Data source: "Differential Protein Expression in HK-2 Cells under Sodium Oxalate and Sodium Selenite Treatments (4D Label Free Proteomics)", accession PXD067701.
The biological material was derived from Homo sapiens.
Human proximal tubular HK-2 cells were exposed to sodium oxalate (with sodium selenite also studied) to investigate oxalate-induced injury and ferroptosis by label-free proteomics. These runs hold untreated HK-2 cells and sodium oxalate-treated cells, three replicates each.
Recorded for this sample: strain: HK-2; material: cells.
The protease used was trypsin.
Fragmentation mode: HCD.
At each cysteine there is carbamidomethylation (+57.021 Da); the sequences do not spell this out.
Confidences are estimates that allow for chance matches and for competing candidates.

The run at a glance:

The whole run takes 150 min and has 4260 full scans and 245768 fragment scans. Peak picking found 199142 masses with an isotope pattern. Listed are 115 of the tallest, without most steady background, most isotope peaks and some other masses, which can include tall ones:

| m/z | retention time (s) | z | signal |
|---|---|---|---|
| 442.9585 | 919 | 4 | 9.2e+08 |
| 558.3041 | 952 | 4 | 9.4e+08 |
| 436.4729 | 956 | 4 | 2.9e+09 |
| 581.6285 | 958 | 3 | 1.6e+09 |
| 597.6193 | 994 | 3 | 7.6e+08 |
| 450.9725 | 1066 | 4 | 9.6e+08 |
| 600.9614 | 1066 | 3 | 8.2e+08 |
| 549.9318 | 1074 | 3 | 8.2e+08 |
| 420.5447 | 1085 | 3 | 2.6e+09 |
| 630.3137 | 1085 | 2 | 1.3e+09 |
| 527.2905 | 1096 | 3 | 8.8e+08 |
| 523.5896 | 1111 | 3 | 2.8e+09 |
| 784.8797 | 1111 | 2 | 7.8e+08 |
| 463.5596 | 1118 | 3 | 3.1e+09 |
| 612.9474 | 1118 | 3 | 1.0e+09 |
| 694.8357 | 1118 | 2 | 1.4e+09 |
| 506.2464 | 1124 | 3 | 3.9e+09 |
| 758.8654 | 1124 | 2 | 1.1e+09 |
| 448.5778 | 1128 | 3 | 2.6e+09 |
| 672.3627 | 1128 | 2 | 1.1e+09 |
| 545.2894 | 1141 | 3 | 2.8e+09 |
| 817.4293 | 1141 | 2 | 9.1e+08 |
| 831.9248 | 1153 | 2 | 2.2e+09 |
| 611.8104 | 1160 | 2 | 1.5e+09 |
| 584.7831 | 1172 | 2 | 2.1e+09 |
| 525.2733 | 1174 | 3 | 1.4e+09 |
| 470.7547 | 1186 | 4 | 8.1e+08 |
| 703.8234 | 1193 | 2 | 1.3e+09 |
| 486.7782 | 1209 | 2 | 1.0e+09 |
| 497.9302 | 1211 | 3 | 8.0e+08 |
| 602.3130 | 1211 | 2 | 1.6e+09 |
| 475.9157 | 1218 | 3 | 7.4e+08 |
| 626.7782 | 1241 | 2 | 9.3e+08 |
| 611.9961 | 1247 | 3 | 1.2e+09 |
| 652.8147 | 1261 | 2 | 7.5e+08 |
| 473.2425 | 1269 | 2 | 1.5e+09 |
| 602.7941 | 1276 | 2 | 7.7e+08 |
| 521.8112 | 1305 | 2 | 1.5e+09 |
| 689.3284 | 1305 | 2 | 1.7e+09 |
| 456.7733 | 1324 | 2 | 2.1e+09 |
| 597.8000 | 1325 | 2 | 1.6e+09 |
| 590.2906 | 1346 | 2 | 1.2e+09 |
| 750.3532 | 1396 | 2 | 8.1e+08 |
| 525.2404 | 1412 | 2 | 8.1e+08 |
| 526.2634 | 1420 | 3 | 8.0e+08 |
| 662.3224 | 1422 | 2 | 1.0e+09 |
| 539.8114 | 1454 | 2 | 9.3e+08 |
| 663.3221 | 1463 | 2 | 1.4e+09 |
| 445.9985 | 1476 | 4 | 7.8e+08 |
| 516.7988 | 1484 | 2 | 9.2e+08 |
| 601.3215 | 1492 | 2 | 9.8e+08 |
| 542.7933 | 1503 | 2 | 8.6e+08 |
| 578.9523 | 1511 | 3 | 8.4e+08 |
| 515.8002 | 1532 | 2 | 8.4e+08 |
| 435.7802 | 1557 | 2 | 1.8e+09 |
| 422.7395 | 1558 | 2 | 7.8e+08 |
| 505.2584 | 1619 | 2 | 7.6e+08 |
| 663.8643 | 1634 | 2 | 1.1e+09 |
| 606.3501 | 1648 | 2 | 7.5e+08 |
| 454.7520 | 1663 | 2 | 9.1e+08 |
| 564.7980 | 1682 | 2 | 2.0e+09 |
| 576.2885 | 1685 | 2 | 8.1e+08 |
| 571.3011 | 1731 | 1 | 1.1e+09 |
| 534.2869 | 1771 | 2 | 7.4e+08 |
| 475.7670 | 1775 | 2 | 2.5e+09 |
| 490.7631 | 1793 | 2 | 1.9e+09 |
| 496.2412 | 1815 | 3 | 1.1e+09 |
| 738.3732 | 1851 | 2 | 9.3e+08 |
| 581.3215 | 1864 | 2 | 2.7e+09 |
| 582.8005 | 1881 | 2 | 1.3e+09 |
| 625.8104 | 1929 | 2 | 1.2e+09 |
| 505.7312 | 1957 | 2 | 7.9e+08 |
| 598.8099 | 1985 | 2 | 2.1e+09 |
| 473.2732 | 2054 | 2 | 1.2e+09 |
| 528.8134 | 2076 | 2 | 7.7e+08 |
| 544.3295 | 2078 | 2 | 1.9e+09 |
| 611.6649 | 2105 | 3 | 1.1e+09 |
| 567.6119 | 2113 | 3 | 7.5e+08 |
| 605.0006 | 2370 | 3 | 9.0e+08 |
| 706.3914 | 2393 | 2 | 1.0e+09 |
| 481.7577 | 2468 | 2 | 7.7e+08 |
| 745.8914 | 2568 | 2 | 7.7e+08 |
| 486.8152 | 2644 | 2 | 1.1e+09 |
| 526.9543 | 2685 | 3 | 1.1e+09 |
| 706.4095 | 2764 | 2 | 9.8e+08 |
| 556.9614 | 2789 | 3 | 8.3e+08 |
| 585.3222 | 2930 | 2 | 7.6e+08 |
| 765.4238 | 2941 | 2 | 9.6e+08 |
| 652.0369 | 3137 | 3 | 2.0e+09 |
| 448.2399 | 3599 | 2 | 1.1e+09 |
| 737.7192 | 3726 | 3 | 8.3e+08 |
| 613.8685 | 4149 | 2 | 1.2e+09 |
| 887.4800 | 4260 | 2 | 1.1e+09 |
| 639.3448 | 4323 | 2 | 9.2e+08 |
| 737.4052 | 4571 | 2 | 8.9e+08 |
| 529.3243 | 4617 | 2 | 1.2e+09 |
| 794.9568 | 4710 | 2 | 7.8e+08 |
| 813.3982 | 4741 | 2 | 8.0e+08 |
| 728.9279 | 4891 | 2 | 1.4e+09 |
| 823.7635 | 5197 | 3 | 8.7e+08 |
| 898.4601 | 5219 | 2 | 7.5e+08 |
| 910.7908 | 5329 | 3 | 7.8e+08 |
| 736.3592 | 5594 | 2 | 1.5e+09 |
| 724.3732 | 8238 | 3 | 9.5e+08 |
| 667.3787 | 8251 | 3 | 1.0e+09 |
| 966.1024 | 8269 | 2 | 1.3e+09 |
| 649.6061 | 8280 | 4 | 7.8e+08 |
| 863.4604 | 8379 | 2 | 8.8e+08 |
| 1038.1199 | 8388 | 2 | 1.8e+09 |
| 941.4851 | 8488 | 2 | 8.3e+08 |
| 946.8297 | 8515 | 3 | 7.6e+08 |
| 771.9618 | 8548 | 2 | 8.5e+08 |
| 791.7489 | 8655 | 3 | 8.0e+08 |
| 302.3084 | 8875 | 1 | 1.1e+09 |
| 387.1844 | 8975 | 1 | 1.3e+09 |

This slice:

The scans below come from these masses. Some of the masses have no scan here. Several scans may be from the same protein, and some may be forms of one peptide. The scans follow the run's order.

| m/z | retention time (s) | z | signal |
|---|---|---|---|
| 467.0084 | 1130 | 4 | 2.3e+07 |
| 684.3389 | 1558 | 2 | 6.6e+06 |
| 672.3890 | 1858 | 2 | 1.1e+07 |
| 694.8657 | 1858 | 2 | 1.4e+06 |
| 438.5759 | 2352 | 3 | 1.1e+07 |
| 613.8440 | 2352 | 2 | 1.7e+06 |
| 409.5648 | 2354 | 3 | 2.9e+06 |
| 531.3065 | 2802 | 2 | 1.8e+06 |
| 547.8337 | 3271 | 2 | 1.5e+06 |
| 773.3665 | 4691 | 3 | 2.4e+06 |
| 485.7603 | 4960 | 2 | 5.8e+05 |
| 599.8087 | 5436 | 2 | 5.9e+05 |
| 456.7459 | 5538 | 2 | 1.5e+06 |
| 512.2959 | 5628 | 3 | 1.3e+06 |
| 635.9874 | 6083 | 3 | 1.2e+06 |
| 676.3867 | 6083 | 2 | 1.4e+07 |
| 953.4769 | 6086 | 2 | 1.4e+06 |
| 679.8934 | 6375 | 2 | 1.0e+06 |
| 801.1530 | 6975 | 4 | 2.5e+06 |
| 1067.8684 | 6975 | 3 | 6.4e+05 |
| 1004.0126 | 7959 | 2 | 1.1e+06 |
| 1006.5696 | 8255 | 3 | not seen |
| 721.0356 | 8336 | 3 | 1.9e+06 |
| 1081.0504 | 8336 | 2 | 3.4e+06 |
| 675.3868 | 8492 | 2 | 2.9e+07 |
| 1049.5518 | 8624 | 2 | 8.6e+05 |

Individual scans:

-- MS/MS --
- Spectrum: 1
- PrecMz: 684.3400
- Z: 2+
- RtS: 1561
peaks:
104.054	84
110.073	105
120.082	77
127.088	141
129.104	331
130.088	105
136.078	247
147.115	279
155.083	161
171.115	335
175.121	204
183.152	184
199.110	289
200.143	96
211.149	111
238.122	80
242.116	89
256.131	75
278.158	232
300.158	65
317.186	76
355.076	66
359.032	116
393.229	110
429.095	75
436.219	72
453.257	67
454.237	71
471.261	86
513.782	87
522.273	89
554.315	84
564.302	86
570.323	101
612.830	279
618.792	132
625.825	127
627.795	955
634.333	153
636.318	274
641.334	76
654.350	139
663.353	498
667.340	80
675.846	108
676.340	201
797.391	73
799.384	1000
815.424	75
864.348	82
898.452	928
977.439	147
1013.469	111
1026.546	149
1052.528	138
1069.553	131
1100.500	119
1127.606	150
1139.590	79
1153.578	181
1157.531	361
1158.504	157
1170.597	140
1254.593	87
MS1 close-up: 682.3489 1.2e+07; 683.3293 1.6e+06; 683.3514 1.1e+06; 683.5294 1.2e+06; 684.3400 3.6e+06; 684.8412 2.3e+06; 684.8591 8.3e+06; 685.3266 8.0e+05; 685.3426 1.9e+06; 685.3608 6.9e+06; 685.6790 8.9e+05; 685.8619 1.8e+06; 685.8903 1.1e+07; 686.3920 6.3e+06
Matched peaks: 147.115 = y1, 278.158 = y2, 554.315 = y4, 797.391 = y6, 1013.469 = y8, 1100.500 = y9, 1157.531 = y10, 1254.593 = y11, 627.795 = y11^2, 211.149 = b2, 977.439 = b9, 129.104 = y1-H2O, 130.088 = y1-NH3, 618.792 = y11-H2O^2, 183.152 = a2, 242.116 = PGS internal, 104.054 = imm. M, 136.078 = imm. Y
Best candidate: LPGSSENEYIMK 0.99

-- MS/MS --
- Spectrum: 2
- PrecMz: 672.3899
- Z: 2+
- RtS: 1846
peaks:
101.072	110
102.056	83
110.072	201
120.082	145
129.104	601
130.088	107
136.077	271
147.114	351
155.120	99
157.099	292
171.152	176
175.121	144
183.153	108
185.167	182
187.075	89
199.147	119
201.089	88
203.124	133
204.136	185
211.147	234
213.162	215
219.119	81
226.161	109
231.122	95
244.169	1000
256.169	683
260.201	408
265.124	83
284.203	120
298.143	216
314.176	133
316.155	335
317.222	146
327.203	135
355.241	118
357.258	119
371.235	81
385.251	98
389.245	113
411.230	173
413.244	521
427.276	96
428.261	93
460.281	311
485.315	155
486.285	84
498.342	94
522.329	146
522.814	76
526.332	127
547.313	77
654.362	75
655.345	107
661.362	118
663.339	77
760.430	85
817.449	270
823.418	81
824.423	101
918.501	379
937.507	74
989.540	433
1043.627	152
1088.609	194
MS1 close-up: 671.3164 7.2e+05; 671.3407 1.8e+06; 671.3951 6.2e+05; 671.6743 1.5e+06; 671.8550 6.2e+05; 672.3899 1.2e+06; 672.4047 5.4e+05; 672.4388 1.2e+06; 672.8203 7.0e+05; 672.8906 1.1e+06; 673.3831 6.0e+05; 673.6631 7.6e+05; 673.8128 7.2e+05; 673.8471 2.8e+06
Matched peaks: 147.114 = y1, 204.136 = y2, 317.222 = y3, 547.313 = y5, 661.362 = y6, 760.430 = y7, 817.449 = y8, 918.501 = y9, 989.540 = y10, 1088.609 = y11, 157.099 = b2, 256.169 = b3, 355.241 = b4, 130.088 = y1-NH3, 129.104 = a2, 371.235 = VVAT internal, 102.056 = imm. E
Best candidate: GVVVATGVNTEIGK 0.99

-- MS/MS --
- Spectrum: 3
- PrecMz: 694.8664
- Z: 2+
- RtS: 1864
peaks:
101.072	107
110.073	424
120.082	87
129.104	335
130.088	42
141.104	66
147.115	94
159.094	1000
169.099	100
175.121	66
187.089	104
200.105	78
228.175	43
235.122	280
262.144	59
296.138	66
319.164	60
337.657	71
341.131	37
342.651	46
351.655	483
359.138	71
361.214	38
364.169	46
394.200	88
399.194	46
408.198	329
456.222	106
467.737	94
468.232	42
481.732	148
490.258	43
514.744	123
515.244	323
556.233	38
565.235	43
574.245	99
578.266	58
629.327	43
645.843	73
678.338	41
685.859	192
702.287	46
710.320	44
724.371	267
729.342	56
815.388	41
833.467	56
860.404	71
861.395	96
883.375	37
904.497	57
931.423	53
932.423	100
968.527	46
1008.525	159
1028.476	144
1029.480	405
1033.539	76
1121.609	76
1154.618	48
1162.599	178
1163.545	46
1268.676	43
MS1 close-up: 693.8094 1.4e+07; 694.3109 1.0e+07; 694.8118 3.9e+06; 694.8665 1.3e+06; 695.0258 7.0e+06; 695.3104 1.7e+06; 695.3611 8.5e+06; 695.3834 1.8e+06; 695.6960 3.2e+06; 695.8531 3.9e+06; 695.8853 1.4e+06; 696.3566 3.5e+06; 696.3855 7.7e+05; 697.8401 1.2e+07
Matched peaks: none
Best candidate: unidentified

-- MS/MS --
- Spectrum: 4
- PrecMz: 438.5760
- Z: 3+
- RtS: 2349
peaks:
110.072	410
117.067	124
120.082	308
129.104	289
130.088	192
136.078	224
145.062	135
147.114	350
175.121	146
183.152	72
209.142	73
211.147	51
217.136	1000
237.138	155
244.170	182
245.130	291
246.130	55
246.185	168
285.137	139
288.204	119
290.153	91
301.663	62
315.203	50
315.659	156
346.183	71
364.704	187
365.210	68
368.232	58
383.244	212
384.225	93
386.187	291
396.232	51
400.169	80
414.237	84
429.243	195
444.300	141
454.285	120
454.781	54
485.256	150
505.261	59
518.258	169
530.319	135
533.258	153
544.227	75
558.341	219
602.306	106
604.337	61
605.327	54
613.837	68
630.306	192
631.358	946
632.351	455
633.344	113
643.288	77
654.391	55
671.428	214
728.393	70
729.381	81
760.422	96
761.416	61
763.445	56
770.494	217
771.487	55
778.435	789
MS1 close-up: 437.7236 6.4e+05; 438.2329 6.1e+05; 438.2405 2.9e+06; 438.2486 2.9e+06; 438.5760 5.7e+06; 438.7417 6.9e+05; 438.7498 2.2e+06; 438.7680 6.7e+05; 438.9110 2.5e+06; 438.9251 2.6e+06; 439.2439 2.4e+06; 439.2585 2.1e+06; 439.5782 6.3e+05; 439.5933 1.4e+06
Matched peaks: 175.121 = y1, 288.204 = y2, 444.300 = y4, 558.341 = y5, 671.428 = y6, 770.494 = y7, 454.285 = y8^2, 613.837 = y11^2, 145.062 = b2, 544.227 = b5, 643.288 = b6, 654.391 = y6-NH3, 605.327 = y11-NH3^2, 117.067 = a2, 384.225 = VING internal, 110.072 = imm. H, 120.082 = imm. F
Best candidate: SGDFHVINGVLR 0.99

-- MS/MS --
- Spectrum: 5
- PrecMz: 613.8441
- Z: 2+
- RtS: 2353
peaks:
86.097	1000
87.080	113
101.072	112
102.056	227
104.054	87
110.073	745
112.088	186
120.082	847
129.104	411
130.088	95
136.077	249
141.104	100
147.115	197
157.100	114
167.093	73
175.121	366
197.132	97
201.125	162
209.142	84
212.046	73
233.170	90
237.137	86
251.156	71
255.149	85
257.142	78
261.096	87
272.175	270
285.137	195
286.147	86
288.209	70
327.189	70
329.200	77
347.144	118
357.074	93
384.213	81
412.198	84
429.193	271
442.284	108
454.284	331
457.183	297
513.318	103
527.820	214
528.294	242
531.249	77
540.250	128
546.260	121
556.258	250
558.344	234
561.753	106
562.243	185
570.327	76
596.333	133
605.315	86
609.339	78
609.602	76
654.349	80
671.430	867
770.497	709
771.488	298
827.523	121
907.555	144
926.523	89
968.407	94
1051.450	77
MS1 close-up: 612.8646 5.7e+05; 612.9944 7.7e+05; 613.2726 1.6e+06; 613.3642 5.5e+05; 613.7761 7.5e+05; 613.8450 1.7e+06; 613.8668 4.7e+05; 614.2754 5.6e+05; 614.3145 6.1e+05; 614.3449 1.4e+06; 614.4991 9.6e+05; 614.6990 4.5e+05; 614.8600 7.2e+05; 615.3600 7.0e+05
Compared with scan 4, this peptide measures about 87.03 Da lighter. The two peak together, so the shorter may have broken off the longer in the ion source. Recurring here: that scan's y1, y2, y5, y6, y7 and y8^2. Shifted by that mass: scan 4's b5 to 457.183 (b4 here), b6 to 556.258 (b5 here).
Matched peaks: 175.121 = y1, 288.209 = y2, 558.344 = y5, 671.430 = y6, 770.497 = y7, 907.555 = y8, 454.284 = y8^2, 527.820 = y9^2, 457.183 = b4, 556.258 = b5, 412.198 = b8-NH3^2, 429.193 = a4, 129.104 = GV-CO internal, 157.100 = GV internal, 209.142 = HV-CO internal, 237.137 = HV internal, 257.142 = FH-CO internal, 285.137 = FH internal, 86.097 = imm. L/I, 110.073 = imm. H, 112.088 = imm. R-NH3, 120.082 = imm. F
Best candidate: GDFHVINGVLR 0.99

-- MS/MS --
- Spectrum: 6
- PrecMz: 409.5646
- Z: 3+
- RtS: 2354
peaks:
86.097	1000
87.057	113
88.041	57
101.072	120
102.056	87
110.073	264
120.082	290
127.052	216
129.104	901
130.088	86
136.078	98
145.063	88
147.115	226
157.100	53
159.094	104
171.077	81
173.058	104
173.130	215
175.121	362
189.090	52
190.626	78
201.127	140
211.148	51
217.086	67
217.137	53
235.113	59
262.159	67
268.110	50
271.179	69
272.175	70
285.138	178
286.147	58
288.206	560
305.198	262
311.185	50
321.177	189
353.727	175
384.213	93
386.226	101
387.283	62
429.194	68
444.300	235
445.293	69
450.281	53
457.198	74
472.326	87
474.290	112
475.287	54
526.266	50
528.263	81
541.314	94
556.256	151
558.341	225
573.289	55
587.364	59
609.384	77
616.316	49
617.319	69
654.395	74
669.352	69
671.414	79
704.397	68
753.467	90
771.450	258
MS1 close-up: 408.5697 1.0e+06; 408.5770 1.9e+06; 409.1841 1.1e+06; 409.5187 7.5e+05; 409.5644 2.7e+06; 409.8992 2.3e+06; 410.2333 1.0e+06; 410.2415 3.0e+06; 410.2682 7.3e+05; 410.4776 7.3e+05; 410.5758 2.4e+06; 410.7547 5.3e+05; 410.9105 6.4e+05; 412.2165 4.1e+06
The same neutral mass as scan 5, at another charge and at about the same time. The peaks in common include scan 5's b5, y1, y2 and y5.
Matched peaks: 175.121 = y1, 288.206 = y2, 444.300 = y4, 558.341 = y5, 173.058 = b2, 556.256 = b5, 271.179 = y2-NH3, 541.314 = y5-NH3, 654.395 = y6-NH3, 753.467 = y7-NH3, 145.063 = a2, 528.263 = a5, 86.097 = imm. L/I, 87.057 = imm. N, 88.041 = imm. D, 110.073 = imm. H, 120.082 = imm. F
Best candidate: GDFHVINGVLR 0.99

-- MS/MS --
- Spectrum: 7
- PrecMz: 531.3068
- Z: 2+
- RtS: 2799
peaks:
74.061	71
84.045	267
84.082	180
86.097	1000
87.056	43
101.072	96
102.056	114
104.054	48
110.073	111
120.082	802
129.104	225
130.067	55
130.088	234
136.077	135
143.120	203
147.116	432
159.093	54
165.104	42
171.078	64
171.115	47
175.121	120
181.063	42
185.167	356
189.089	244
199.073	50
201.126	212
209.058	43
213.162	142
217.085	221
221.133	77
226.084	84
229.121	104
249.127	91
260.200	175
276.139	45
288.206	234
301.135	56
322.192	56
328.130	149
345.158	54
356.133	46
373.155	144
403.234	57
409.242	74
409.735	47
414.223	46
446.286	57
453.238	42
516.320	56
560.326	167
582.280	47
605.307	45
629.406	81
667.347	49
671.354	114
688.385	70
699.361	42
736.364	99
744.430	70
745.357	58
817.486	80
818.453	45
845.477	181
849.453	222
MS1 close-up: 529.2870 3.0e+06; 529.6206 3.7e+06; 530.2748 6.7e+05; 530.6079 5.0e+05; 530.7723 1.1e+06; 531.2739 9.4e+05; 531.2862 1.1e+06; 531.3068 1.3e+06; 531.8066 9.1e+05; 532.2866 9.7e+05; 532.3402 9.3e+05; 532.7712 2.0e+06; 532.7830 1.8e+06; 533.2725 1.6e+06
Matched peaks: 147.116 = y1, 260.200 = y2, 605.307 = y5, 736.364 = y6, 849.453 = y7, 213.162 = b2, 129.104 = y1-H2O, 130.088 = y1-NH3, 185.167 = a2, 74.061 = imm. T, 84.045 = imm. E-H2O, 84.082 = imm. K-NH3, 86.097 = imm. L/I, 102.056 = imm. E, 104.054 = imm. M
Best candidate: VILMDETLK 0.99

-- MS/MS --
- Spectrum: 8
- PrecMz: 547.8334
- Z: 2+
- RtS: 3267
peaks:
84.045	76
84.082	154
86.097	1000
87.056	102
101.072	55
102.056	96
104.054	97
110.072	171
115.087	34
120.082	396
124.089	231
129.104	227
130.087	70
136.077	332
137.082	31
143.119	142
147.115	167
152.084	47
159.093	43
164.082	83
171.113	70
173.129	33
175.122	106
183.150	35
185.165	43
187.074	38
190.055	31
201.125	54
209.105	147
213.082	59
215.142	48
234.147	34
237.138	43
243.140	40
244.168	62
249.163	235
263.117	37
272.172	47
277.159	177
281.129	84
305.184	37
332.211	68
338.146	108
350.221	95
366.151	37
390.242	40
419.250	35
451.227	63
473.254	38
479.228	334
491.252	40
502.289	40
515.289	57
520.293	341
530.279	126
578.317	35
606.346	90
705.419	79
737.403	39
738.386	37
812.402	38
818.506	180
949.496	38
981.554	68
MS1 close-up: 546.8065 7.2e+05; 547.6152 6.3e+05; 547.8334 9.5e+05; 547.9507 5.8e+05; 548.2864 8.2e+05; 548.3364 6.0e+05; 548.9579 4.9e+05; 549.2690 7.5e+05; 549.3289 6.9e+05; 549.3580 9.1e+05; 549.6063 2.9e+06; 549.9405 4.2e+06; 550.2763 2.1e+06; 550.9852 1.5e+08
Matched peaks: 147.115 = y1, 234.147 = y2, 305.184 = y3, 606.346 = y6, 705.419 = y7, 818.506 = y8, 277.159 = b2, 390.242 = b3, 129.104 = y1-H2O, 130.087 = y1-NH3, 249.163 = a2, 84.082 = imm. K-NH3, 86.097 = imm. L/I, 136.077 = imm. Y, 137.082 = imm. Y iso1
Best candidate: IYLVTSLASK 0.99

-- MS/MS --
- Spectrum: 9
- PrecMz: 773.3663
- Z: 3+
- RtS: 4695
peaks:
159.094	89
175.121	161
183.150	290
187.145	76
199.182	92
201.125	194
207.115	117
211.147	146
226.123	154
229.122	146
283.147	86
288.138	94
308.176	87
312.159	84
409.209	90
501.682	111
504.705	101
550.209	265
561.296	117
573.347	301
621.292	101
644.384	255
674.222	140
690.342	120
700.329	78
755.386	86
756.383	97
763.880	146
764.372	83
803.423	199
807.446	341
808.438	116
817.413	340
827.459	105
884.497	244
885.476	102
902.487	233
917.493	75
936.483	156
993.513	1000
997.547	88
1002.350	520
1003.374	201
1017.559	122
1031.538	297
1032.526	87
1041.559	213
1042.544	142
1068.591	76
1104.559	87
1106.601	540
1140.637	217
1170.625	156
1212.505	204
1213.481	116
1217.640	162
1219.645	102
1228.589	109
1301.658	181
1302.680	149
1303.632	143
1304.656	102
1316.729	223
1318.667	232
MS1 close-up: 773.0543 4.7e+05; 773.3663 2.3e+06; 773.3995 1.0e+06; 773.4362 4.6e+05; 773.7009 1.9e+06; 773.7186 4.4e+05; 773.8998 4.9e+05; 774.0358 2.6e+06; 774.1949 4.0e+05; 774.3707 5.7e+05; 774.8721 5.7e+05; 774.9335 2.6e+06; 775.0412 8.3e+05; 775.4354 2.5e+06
Matched peaks: 175.121 = y1, 573.347 = y5, 644.384 = y6, 807.446 = y7, 936.483 = y8, 993.513 = y9, 1106.601 = y10, 1316.729 = y12, 674.222 = b6, 1002.350 = b9, 501.682 = b9^2, 550.209 = b10^2, 1212.505 = b11
Best candidate: SDHSCSPCAPIIGEYAGEVLR 0.99

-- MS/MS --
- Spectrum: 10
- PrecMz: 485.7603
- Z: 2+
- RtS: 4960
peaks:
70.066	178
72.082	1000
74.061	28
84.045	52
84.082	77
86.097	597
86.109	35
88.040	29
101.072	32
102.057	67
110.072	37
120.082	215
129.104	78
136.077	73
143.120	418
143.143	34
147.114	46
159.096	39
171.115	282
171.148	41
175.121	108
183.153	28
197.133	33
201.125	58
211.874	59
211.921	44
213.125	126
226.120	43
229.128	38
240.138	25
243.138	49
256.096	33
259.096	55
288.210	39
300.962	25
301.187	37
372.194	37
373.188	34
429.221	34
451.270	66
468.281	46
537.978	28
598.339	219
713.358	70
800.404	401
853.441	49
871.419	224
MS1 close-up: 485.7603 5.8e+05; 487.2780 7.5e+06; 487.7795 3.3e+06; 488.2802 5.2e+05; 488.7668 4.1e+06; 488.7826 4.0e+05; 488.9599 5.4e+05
Matched peaks: 175.121 = y1, 288.210 = y2, 451.270 = y3, 598.339 = y4, 713.358 = y5, 800.404 = y6, 871.419 = y7, 171.115 = b2, 853.441 = y7-H2O, 240.138 = b3-H2O, 143.120 = a2, 72.082 = imm. V, 86.097 = imm. L/I, 88.040 = imm. D, 120.082 = imm. F, 136.077 = imm. Y
Best candidate: VASDFYLR 0.99

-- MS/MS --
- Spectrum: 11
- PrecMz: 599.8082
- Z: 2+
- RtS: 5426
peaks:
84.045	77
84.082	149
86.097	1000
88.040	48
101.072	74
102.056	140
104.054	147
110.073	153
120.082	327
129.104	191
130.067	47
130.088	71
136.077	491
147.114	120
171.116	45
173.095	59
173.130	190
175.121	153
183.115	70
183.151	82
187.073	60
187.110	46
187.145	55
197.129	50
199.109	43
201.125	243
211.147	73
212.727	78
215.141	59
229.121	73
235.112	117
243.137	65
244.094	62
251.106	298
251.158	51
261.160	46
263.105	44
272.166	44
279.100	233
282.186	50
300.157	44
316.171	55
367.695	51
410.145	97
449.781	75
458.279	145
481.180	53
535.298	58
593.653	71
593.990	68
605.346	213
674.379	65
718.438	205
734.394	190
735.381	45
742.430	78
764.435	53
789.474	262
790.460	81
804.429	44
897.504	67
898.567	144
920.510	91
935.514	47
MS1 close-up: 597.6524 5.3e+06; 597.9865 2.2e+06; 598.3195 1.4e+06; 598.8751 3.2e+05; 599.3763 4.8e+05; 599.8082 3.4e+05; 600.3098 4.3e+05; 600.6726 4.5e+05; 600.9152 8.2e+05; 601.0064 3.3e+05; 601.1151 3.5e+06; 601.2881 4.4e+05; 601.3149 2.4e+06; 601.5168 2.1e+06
Matched peaks: 175.121 = y1, 458.279 = y4, 605.346 = y5, 718.438 = y6, 789.474 = y7, 920.510 = y8, 279.100 = b2, 410.145 = b3, 481.180 = b4, 88.040 = a1, 251.106 = a2, 187.110 = SV internal, 316.171 = MAL internal, 86.097 = imm. L/I, 104.054 = imm. M, 120.082 = imm. F, 136.077 = imm. Y
Best candidate: DYMALFPSVR 0.99

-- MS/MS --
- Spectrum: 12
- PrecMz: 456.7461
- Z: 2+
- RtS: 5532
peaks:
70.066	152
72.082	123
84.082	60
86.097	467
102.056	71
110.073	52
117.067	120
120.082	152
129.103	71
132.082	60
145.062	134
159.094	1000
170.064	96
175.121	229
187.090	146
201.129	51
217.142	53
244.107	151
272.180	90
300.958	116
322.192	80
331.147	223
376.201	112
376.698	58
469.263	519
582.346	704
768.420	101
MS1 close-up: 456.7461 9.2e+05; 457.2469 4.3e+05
Matched peaks: 175.121 = y1, 322.192 = y2, 469.263 = y3, 582.346 = y4, 768.420 = y5, 145.062 = b2, 331.147 = b3, 376.201 = y5-NH3^2, 117.067 = a2, 86.097 = imm. L/I, 120.082 = imm. F, 159.094 = imm. W
Best candidate: SGWLFFR 0.98

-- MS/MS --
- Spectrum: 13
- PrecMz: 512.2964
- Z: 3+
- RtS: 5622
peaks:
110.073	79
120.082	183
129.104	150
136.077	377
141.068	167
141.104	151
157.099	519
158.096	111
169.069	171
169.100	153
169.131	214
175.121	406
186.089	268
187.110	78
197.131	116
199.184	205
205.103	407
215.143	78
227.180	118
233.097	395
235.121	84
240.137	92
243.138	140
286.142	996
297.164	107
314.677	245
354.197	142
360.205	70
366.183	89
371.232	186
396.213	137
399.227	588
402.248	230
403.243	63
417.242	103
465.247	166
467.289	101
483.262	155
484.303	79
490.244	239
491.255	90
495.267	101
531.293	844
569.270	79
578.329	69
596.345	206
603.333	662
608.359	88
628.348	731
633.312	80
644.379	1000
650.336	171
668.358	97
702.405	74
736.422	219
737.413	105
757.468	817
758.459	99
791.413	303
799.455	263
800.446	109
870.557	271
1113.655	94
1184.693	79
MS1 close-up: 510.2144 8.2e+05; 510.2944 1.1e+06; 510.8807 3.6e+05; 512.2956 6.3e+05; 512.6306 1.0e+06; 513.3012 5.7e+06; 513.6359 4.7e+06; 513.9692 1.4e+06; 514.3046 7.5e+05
Matched peaks: 175.121 = y1, 490.244 = y3, 603.333 = y4, 702.405 = y5, 799.455 = y6, 608.359 = b5, 736.422 = b6, 417.242 = b7^2, 158.096 = y1-NH3, 360.205 = b6-NH3^2, 354.197 = a3, 110.073 = imm. H, 120.082 = imm. F
Best candidate: FPHLLQPVLWER 0.99

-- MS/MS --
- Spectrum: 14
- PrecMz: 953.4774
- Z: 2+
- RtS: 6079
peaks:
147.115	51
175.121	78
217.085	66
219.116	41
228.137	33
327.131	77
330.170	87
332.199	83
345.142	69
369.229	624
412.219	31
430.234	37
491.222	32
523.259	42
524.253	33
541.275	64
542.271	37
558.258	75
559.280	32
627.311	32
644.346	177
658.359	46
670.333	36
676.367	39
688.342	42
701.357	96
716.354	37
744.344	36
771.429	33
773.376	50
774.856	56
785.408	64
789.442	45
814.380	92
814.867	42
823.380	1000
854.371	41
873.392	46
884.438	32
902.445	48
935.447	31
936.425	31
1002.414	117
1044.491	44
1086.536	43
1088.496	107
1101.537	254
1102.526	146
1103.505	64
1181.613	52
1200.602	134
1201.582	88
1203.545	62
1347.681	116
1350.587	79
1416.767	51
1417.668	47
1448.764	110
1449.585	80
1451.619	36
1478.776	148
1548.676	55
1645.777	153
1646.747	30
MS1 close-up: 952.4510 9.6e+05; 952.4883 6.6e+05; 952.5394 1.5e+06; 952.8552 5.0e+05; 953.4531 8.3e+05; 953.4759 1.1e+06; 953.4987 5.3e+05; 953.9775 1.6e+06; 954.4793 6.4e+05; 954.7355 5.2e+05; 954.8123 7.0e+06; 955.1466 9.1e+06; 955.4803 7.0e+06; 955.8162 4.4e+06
Matched peaks: 175.121 = y1, 369.229 = y3, 785.408 = y7, 1101.537 = y10, 1200.602 = y11, 1347.681 = y12, 345.142 = b3, 559.280 = b5, 542.271 = y10-H2O^2, 716.354 = y13-NH3^2, 327.131 = b3-H2O, 688.342 = b6-H2O, 430.234 = TNLT internal
Best candidate: ETNLTFVGCVGMLDPPR 0.99

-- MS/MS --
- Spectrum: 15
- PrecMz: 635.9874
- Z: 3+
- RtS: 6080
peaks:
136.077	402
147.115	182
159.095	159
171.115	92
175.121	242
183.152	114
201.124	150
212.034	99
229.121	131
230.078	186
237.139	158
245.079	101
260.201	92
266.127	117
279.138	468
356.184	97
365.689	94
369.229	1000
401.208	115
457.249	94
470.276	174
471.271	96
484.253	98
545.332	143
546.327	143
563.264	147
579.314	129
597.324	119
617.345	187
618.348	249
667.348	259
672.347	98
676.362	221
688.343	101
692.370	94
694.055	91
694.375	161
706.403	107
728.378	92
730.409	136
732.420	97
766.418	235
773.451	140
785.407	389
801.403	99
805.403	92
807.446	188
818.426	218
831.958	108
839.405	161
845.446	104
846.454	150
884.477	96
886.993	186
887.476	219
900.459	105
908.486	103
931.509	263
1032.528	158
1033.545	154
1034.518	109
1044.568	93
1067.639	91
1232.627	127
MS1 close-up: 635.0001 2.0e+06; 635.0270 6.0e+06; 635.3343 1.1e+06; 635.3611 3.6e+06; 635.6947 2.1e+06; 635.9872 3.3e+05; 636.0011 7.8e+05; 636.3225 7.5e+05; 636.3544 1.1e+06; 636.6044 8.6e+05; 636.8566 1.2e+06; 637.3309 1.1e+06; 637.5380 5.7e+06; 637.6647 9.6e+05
The same neutral mass as scan 14, in a different charge state and at about the same time. Shared peaks include that scan's y1, y3 and y7.
Matched peaks: 175.121 = y1, 369.229 = y3, 484.253 = y4, 597.324 = y5, 728.378 = y6, 785.407 = y7, 884.477 = y8, 805.403 = b7, 579.314 = y5-H2O, 356.184 = y6-NH3^2, 688.343 = b6-H2O
Best candidate: ETNLTFVGCVGMLDPPR 0.99

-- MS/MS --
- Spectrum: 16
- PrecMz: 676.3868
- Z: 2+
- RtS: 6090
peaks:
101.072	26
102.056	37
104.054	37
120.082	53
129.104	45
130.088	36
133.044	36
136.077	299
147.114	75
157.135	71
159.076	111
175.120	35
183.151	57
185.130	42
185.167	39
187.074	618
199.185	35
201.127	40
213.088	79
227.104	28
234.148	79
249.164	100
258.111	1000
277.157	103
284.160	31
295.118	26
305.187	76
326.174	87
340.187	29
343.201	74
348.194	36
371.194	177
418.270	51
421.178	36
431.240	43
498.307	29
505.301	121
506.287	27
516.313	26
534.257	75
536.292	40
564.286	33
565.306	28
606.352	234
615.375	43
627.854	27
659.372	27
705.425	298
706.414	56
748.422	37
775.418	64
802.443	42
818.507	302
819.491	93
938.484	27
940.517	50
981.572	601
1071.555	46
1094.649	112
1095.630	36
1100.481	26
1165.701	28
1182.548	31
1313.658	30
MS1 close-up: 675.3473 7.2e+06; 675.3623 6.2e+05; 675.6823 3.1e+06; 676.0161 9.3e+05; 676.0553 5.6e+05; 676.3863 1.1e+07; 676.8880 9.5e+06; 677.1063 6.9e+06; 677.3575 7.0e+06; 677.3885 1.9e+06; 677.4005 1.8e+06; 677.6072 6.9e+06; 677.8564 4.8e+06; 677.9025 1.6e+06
Compared with scan 8, this peptide measures about 257.11 Da heavier. Shared peaks include scan 8's y1, y2, y3, y6, y7 and y8. Shifted by that mass: that scan's b2 to 534.257 (b5 here).
Matched peaks: 147.114 = y1, 234.148 = y2, 305.187 = y3, 418.270 = y4, 505.301 = y5, 606.352 = y6, 705.425 = y7, 818.507 = y8, 981.572 = y9, 1094.649 = y10, 1165.701 = y11, 187.074 = b2, 258.111 = b3, 371.194 = b4, 534.257 = b5, 129.104 = y1-H2O, 130.088 = y1-NH3, 159.076 = a2, 343.201 = a4, 157.135 = AI-CO internal, 185.130 = AI internal, 201.127 = VT internal, 249.164 = IY-CO internal, 277.157 = IY internal, 348.194 = AIY internal, 136.077 = imm. Y
Best candidate: DAAIYLVTSLASK 0.99

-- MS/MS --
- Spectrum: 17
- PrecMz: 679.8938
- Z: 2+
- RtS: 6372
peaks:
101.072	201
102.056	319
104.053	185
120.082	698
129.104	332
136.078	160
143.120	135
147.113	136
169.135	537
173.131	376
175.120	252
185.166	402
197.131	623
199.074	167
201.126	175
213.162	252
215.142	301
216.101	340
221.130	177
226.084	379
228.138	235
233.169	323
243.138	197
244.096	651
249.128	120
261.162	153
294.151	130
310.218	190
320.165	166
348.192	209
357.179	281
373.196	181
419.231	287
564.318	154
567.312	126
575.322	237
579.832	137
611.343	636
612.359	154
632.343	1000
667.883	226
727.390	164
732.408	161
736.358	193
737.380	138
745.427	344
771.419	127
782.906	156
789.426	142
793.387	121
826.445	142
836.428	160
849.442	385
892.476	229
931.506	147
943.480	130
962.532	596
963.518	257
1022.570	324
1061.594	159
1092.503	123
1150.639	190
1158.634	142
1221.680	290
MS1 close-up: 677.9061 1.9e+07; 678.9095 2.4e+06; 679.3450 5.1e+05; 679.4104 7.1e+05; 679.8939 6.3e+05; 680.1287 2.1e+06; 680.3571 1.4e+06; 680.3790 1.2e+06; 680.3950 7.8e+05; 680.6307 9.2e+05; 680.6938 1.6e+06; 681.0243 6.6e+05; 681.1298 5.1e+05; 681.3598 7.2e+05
Relative to scan 7, this peptide measures about 297.17 Da heavier. Recurring here: scan 7's y1, y6 and y7.
Matched peaks: 147.113 = y1, 736.358 = y6, 849.442 = y7, 962.532 = y8, 1061.594 = y9, 1158.634 = y10, 579.832 = y10^2, 201.126 = b2, 129.104 = y1-H2O, 173.131 = a2, 102.056 = imm. E, 104.053 = imm. M
Best candidate: SLPVILMDETLK 0.90

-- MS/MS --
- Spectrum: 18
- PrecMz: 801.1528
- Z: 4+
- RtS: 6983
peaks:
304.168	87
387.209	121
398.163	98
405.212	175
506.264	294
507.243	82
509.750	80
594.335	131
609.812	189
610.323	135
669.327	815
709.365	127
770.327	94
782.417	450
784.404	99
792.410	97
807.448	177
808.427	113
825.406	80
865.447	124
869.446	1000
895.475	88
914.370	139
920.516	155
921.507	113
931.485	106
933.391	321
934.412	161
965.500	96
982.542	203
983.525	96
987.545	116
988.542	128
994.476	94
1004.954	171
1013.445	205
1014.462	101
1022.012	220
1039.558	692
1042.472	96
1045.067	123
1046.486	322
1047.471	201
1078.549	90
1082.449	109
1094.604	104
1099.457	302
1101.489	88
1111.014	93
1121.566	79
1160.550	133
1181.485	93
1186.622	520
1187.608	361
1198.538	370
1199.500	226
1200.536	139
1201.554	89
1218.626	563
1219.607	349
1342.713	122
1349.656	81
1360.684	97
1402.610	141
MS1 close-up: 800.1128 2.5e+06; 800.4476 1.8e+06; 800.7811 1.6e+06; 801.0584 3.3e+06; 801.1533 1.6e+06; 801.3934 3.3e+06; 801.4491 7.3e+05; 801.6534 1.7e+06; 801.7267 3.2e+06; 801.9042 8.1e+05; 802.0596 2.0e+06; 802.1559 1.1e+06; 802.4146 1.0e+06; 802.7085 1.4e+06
Matched peaks: 594.335 = y4, 709.365 = y5, 808.427 = y6, 895.475 = y7, 1121.566 = y9, 1218.626 = y10, 609.812 = y10^2, 1349.656 = y11, 1022.012 = y17^2, 1078.549 = y18^2, 770.327 = b7, 933.391 = b8, 1046.486 = b9
Best candidate: ANDHQGFYLLNSIIEHMPPESVDQYRK 0.90

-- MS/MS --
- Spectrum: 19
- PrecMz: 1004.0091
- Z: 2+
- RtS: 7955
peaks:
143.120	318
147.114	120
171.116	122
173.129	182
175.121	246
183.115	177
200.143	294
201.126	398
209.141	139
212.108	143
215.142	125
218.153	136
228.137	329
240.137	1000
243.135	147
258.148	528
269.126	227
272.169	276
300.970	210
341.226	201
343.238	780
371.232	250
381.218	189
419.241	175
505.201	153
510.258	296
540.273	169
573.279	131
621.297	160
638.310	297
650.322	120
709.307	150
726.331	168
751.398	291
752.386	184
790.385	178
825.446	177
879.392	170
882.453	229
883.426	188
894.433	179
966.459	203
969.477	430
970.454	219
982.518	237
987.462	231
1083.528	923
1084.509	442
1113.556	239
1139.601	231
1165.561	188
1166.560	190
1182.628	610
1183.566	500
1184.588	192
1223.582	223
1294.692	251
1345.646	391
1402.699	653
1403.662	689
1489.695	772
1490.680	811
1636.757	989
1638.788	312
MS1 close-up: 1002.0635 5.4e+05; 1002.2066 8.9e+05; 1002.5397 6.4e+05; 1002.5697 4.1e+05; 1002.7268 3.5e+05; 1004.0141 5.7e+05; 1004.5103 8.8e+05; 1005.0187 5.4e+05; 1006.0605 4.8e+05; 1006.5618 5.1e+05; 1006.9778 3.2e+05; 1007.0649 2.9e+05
Matched peaks: 147.114 = y1, 218.153 = y2, 381.218 = y3, 510.258 = y4, 638.310 = y5, 751.398 = y6, 882.453 = y7, 969.477 = y8, 1083.528 = y9, 1345.646 = y11, 1402.699 = y12, 1489.695 = y13, 1636.757 = y14, 201.126 = b2, 258.148 = b3, 371.232 = b4, 200.143 = y2-H2O, 621.297 = y5-NH3, 1165.561 = y10-NH3, 183.115 = b2-H2O, 240.137 = b3-H2O, 173.129 = a2, 343.238 = a4, 1166.560 = y10-NH3 iso1
Best candidate: VTGIFSGYVNSMLQEYAK 0.99

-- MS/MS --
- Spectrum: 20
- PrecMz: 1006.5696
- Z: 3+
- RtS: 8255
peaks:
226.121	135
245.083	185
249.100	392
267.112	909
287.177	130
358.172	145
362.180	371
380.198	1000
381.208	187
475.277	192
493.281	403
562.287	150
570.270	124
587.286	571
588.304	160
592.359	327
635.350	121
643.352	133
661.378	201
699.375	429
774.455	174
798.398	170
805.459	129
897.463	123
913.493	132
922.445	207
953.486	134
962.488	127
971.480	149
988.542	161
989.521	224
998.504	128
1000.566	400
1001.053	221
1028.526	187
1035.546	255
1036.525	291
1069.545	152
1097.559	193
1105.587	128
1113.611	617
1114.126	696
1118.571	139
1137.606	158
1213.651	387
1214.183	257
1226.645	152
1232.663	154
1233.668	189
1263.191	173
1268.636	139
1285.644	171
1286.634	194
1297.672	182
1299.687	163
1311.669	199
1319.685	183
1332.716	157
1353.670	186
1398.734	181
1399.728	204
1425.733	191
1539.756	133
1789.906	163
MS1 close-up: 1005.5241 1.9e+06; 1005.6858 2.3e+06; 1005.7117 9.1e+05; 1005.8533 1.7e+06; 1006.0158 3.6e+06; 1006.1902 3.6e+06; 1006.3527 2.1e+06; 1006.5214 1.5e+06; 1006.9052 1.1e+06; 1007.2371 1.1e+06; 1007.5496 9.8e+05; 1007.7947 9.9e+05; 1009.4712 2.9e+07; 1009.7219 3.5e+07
Matched peaks: 798.398 = y7, 897.463 = y8, 1097.559 = y10, 1226.645 = y11, 1297.672 = y12, 1425.733 = y13, 1789.906 = y16, 1113.611 = y20^2, 1213.651 = y22^2, 1263.191 = y23^2, 267.112 = b2, 380.198 = b3, 493.281 = b4, 592.359 = b5, 249.100 = b2-H2O, 362.180 = b3-H2O, 475.277 = b4-H2O, 661.378 = b6-H2O, 774.455 = b7-H2O, 1000.566 = precursor-H2O^3
Best candidate: EHLLVSIPLLINHLQAESIVVHTYAAH 0.90

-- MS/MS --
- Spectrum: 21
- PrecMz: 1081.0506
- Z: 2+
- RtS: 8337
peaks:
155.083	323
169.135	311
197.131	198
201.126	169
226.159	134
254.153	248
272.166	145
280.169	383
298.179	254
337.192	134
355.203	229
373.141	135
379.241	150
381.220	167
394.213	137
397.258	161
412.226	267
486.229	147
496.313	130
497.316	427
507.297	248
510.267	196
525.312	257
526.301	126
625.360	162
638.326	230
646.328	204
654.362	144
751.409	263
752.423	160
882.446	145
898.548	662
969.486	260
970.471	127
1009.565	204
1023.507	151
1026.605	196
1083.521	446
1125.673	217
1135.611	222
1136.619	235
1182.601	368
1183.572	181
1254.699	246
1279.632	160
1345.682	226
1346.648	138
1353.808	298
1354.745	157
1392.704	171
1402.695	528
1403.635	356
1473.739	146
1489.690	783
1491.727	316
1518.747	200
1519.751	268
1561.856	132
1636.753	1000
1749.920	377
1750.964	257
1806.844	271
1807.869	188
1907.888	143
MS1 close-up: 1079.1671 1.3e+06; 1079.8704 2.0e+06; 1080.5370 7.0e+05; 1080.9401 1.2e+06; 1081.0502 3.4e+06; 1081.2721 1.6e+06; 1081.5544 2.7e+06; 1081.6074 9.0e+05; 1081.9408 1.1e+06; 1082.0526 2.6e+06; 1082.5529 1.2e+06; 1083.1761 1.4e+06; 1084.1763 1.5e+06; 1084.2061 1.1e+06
Relative to scan 19, this peptide measures about 154.08 Da heavier. The peaks in common include that scan's y4, y6, y7, y8, y9, y12, y13 and y14. Shifted by that mass: that scan's b2 to 355.203 (b4 here), b3 to 412.226 (b5 here), b4 to 525.312 (b6 here).
Matched peaks: 381.220 = y3, 510.267 = y4, 638.326 = y5, 751.409 = y6, 882.446 = y7, 969.486 = y8, 1083.521 = y9, 1182.601 = y10, 1345.682 = y11, 1402.695 = y12, 1489.690 = y13, 1636.753 = y14, 155.083 = b2, 254.153 = b3, 355.203 = b4, 412.226 = b5, 525.312 = b6, 1279.632 = b13, 201.126 = y2-NH3, 337.192 = b4-H2O, 394.213 = b5-H2O, 507.297 = b6-H2O, 654.362 = b7-H2O, 1392.704 = b14-H2O, 226.159 = a3, 497.316 = a6, 169.135 = PV-CO internal, 197.131 = PV internal, 272.166 = TGI internal, 280.169 = PVT-H2O internal, 298.179 = PVT internal
Best candidate: GPVTGIFSGYVNSMLQEYAK 0.99

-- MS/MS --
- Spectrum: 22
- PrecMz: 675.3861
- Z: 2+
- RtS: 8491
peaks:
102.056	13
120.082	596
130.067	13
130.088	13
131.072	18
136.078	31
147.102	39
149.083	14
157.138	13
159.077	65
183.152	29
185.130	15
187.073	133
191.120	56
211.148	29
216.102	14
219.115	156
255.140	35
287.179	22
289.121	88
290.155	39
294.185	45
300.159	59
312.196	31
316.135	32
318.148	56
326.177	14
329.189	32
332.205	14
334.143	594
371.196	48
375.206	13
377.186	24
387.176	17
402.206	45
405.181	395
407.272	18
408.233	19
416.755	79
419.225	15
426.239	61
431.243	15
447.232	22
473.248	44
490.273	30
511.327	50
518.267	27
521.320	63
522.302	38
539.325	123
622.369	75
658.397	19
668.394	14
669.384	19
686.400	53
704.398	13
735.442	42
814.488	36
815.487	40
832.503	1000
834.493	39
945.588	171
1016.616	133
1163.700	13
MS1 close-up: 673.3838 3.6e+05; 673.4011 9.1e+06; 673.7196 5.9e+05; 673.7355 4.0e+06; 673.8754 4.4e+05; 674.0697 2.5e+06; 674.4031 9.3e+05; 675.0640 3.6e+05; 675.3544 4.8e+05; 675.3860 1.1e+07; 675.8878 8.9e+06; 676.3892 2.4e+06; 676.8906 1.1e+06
Matched peaks: 294.185 = y2, 407.272 = y3, 521.320 = y4, 622.369 = y5, 735.442 = y6, 832.503 = y7, 416.755 = y7^2, 945.588 = y8, 1016.616 = y9, 1163.700 = y10, 187.073 = b2, 334.143 = b3, 405.181 = b4, 518.267 = b5, 130.088 = y1-NH3, 814.488 = y7-H2O, 316.135 = b3-H2O, 387.176 = b4-H2O, 159.077 = a2, 377.186 = a4, 490.273 = a5, 183.152 = LP-CO internal, 185.130 = AL internal, 191.120 = AF-CO internal, 211.148 = LP internal, 216.102 = TN internal, 219.115 = AF internal, 290.155 = AFA internal, 312.196 = PLT internal, 375.206 = NLF internal, 426.239 = PLTN internal, 539.325 = PLTNL internal, 120.082 = imm. F
Best candidate: DAFALPLTNLFK 0.99

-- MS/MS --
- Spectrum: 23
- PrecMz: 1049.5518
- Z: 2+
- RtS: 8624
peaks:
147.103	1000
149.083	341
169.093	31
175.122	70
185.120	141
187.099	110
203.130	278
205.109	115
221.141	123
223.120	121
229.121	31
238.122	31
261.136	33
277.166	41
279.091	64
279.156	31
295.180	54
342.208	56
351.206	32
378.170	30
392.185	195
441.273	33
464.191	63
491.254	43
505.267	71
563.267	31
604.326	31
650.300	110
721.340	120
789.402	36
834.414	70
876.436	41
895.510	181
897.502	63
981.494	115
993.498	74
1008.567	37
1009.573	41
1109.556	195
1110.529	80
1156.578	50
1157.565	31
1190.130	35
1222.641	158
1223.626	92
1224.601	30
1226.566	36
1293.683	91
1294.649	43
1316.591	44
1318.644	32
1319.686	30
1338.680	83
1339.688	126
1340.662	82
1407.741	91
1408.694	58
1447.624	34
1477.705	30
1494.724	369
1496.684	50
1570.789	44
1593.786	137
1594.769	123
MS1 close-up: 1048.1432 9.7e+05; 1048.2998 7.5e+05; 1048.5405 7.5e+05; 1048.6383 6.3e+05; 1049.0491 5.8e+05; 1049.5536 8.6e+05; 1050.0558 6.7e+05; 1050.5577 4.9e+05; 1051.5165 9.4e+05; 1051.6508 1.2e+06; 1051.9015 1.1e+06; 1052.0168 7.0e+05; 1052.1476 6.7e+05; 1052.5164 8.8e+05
Matched peaks: 175.122 = y1, 464.191 = y3, 563.267 = y4, 650.300 = y5, 721.340 = y6, 834.414 = y7, 981.494 = y8, 1109.556 = y9, 1222.641 = y10, 1293.683 = y11, 1407.741 = y12, 1494.724 = y13, 1593.786 = y14, 392.185 = b3, 505.267 = b4, 604.326 = b5, 876.436 = b8, 1477.705 = y13-NH3, 342.208 = DLL internal, 441.273 = DLLV internal
Best candidate: YDLLVSNAIQFLASVCER 0.99

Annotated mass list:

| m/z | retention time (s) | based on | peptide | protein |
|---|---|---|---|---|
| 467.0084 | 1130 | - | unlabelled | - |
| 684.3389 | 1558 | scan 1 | LPGSSENEYIMK | CSE1L |
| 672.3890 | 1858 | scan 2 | GVVVATGVNTEIGK | ATP2A2 |
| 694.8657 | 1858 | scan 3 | unlabelled | - |
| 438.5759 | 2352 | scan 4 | SGDFHVINGVLR | CSE1L |
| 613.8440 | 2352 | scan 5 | GDFHVINGVLR | CSE1L |
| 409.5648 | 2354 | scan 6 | GDFHVINGVLR | CSE1L |
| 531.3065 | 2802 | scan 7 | VILMDETLK | ATP2A2 |
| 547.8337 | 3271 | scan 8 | IYLVTSLASK | CSE1L |
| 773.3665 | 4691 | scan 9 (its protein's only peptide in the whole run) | SDHSCSPCAPIIGEYAGEVLR | TSPAN13 (rests on one peptide) |
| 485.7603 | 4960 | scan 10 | VASDFYLR | MAGOHB |
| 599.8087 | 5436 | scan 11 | DYMALFPSVR | GALNT10 |
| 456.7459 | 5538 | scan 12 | SGWLFFR | ATP2A2 (or a close relative) |
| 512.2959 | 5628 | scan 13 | FPHLLQPVLWER | CSE1L |
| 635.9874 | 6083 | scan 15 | ETNLTFVGCVGMLDPPR | ATP2A2 |
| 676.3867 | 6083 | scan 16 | DAAIYLVTSLASK | CSE1L |
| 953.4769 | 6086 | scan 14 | ETNLTFVGCVGMLDPPR | ATP2A2 |
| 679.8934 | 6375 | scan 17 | SLPVILMDETLK | ATP2A2 |
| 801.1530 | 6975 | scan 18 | ANDHQGFYLLNSIIEHMPPESVDQYRK | CSE1L |
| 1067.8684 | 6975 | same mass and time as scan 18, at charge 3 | ANDHQGFYLLNSIIEHMPPESVDQYRK | CSE1L |
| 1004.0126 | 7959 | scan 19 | VTGIFSGYVNSMLQEYAK | CSE1L |
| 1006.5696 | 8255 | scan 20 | EHLLVSIPLLINHLQAESIVVHTYAAH | CSE1L |
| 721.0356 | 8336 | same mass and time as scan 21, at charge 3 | GPVTGIFSGYVNSMLQEYAK | CSE1L |
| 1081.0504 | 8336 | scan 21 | GPVTGIFSGYVNSMLQEYAK | CSE1L |
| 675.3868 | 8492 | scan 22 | DAFALPLTNLFK | CSE1L |
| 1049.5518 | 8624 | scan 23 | YDLLVSNAIQFLASVCER | CSE1L |

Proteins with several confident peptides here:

- Scans 1, 4, 5, 6, 8, 13, 16, 18, 19, 20, 21, 22 and 23: 12 peptides of Exportin-2 (CSE1L, P55060). These scans cover residues 140-151, 178-189, 310-327, 399-418, 428-440, 498-524, 563-574, 686-697 and 742-768 of its 971 residues.
- Scans 2, 7, 12, 14, 15 and 17: 5 peptides of Sarcoplasmic/endoplasmic reticulum calcium ATPase 2 (ATP2A2, P16615). These scans cover residues 221-234, 587-603, 829-835 and 973-984 of its 1042 residues. 1 of the peptides could also come from a close relative.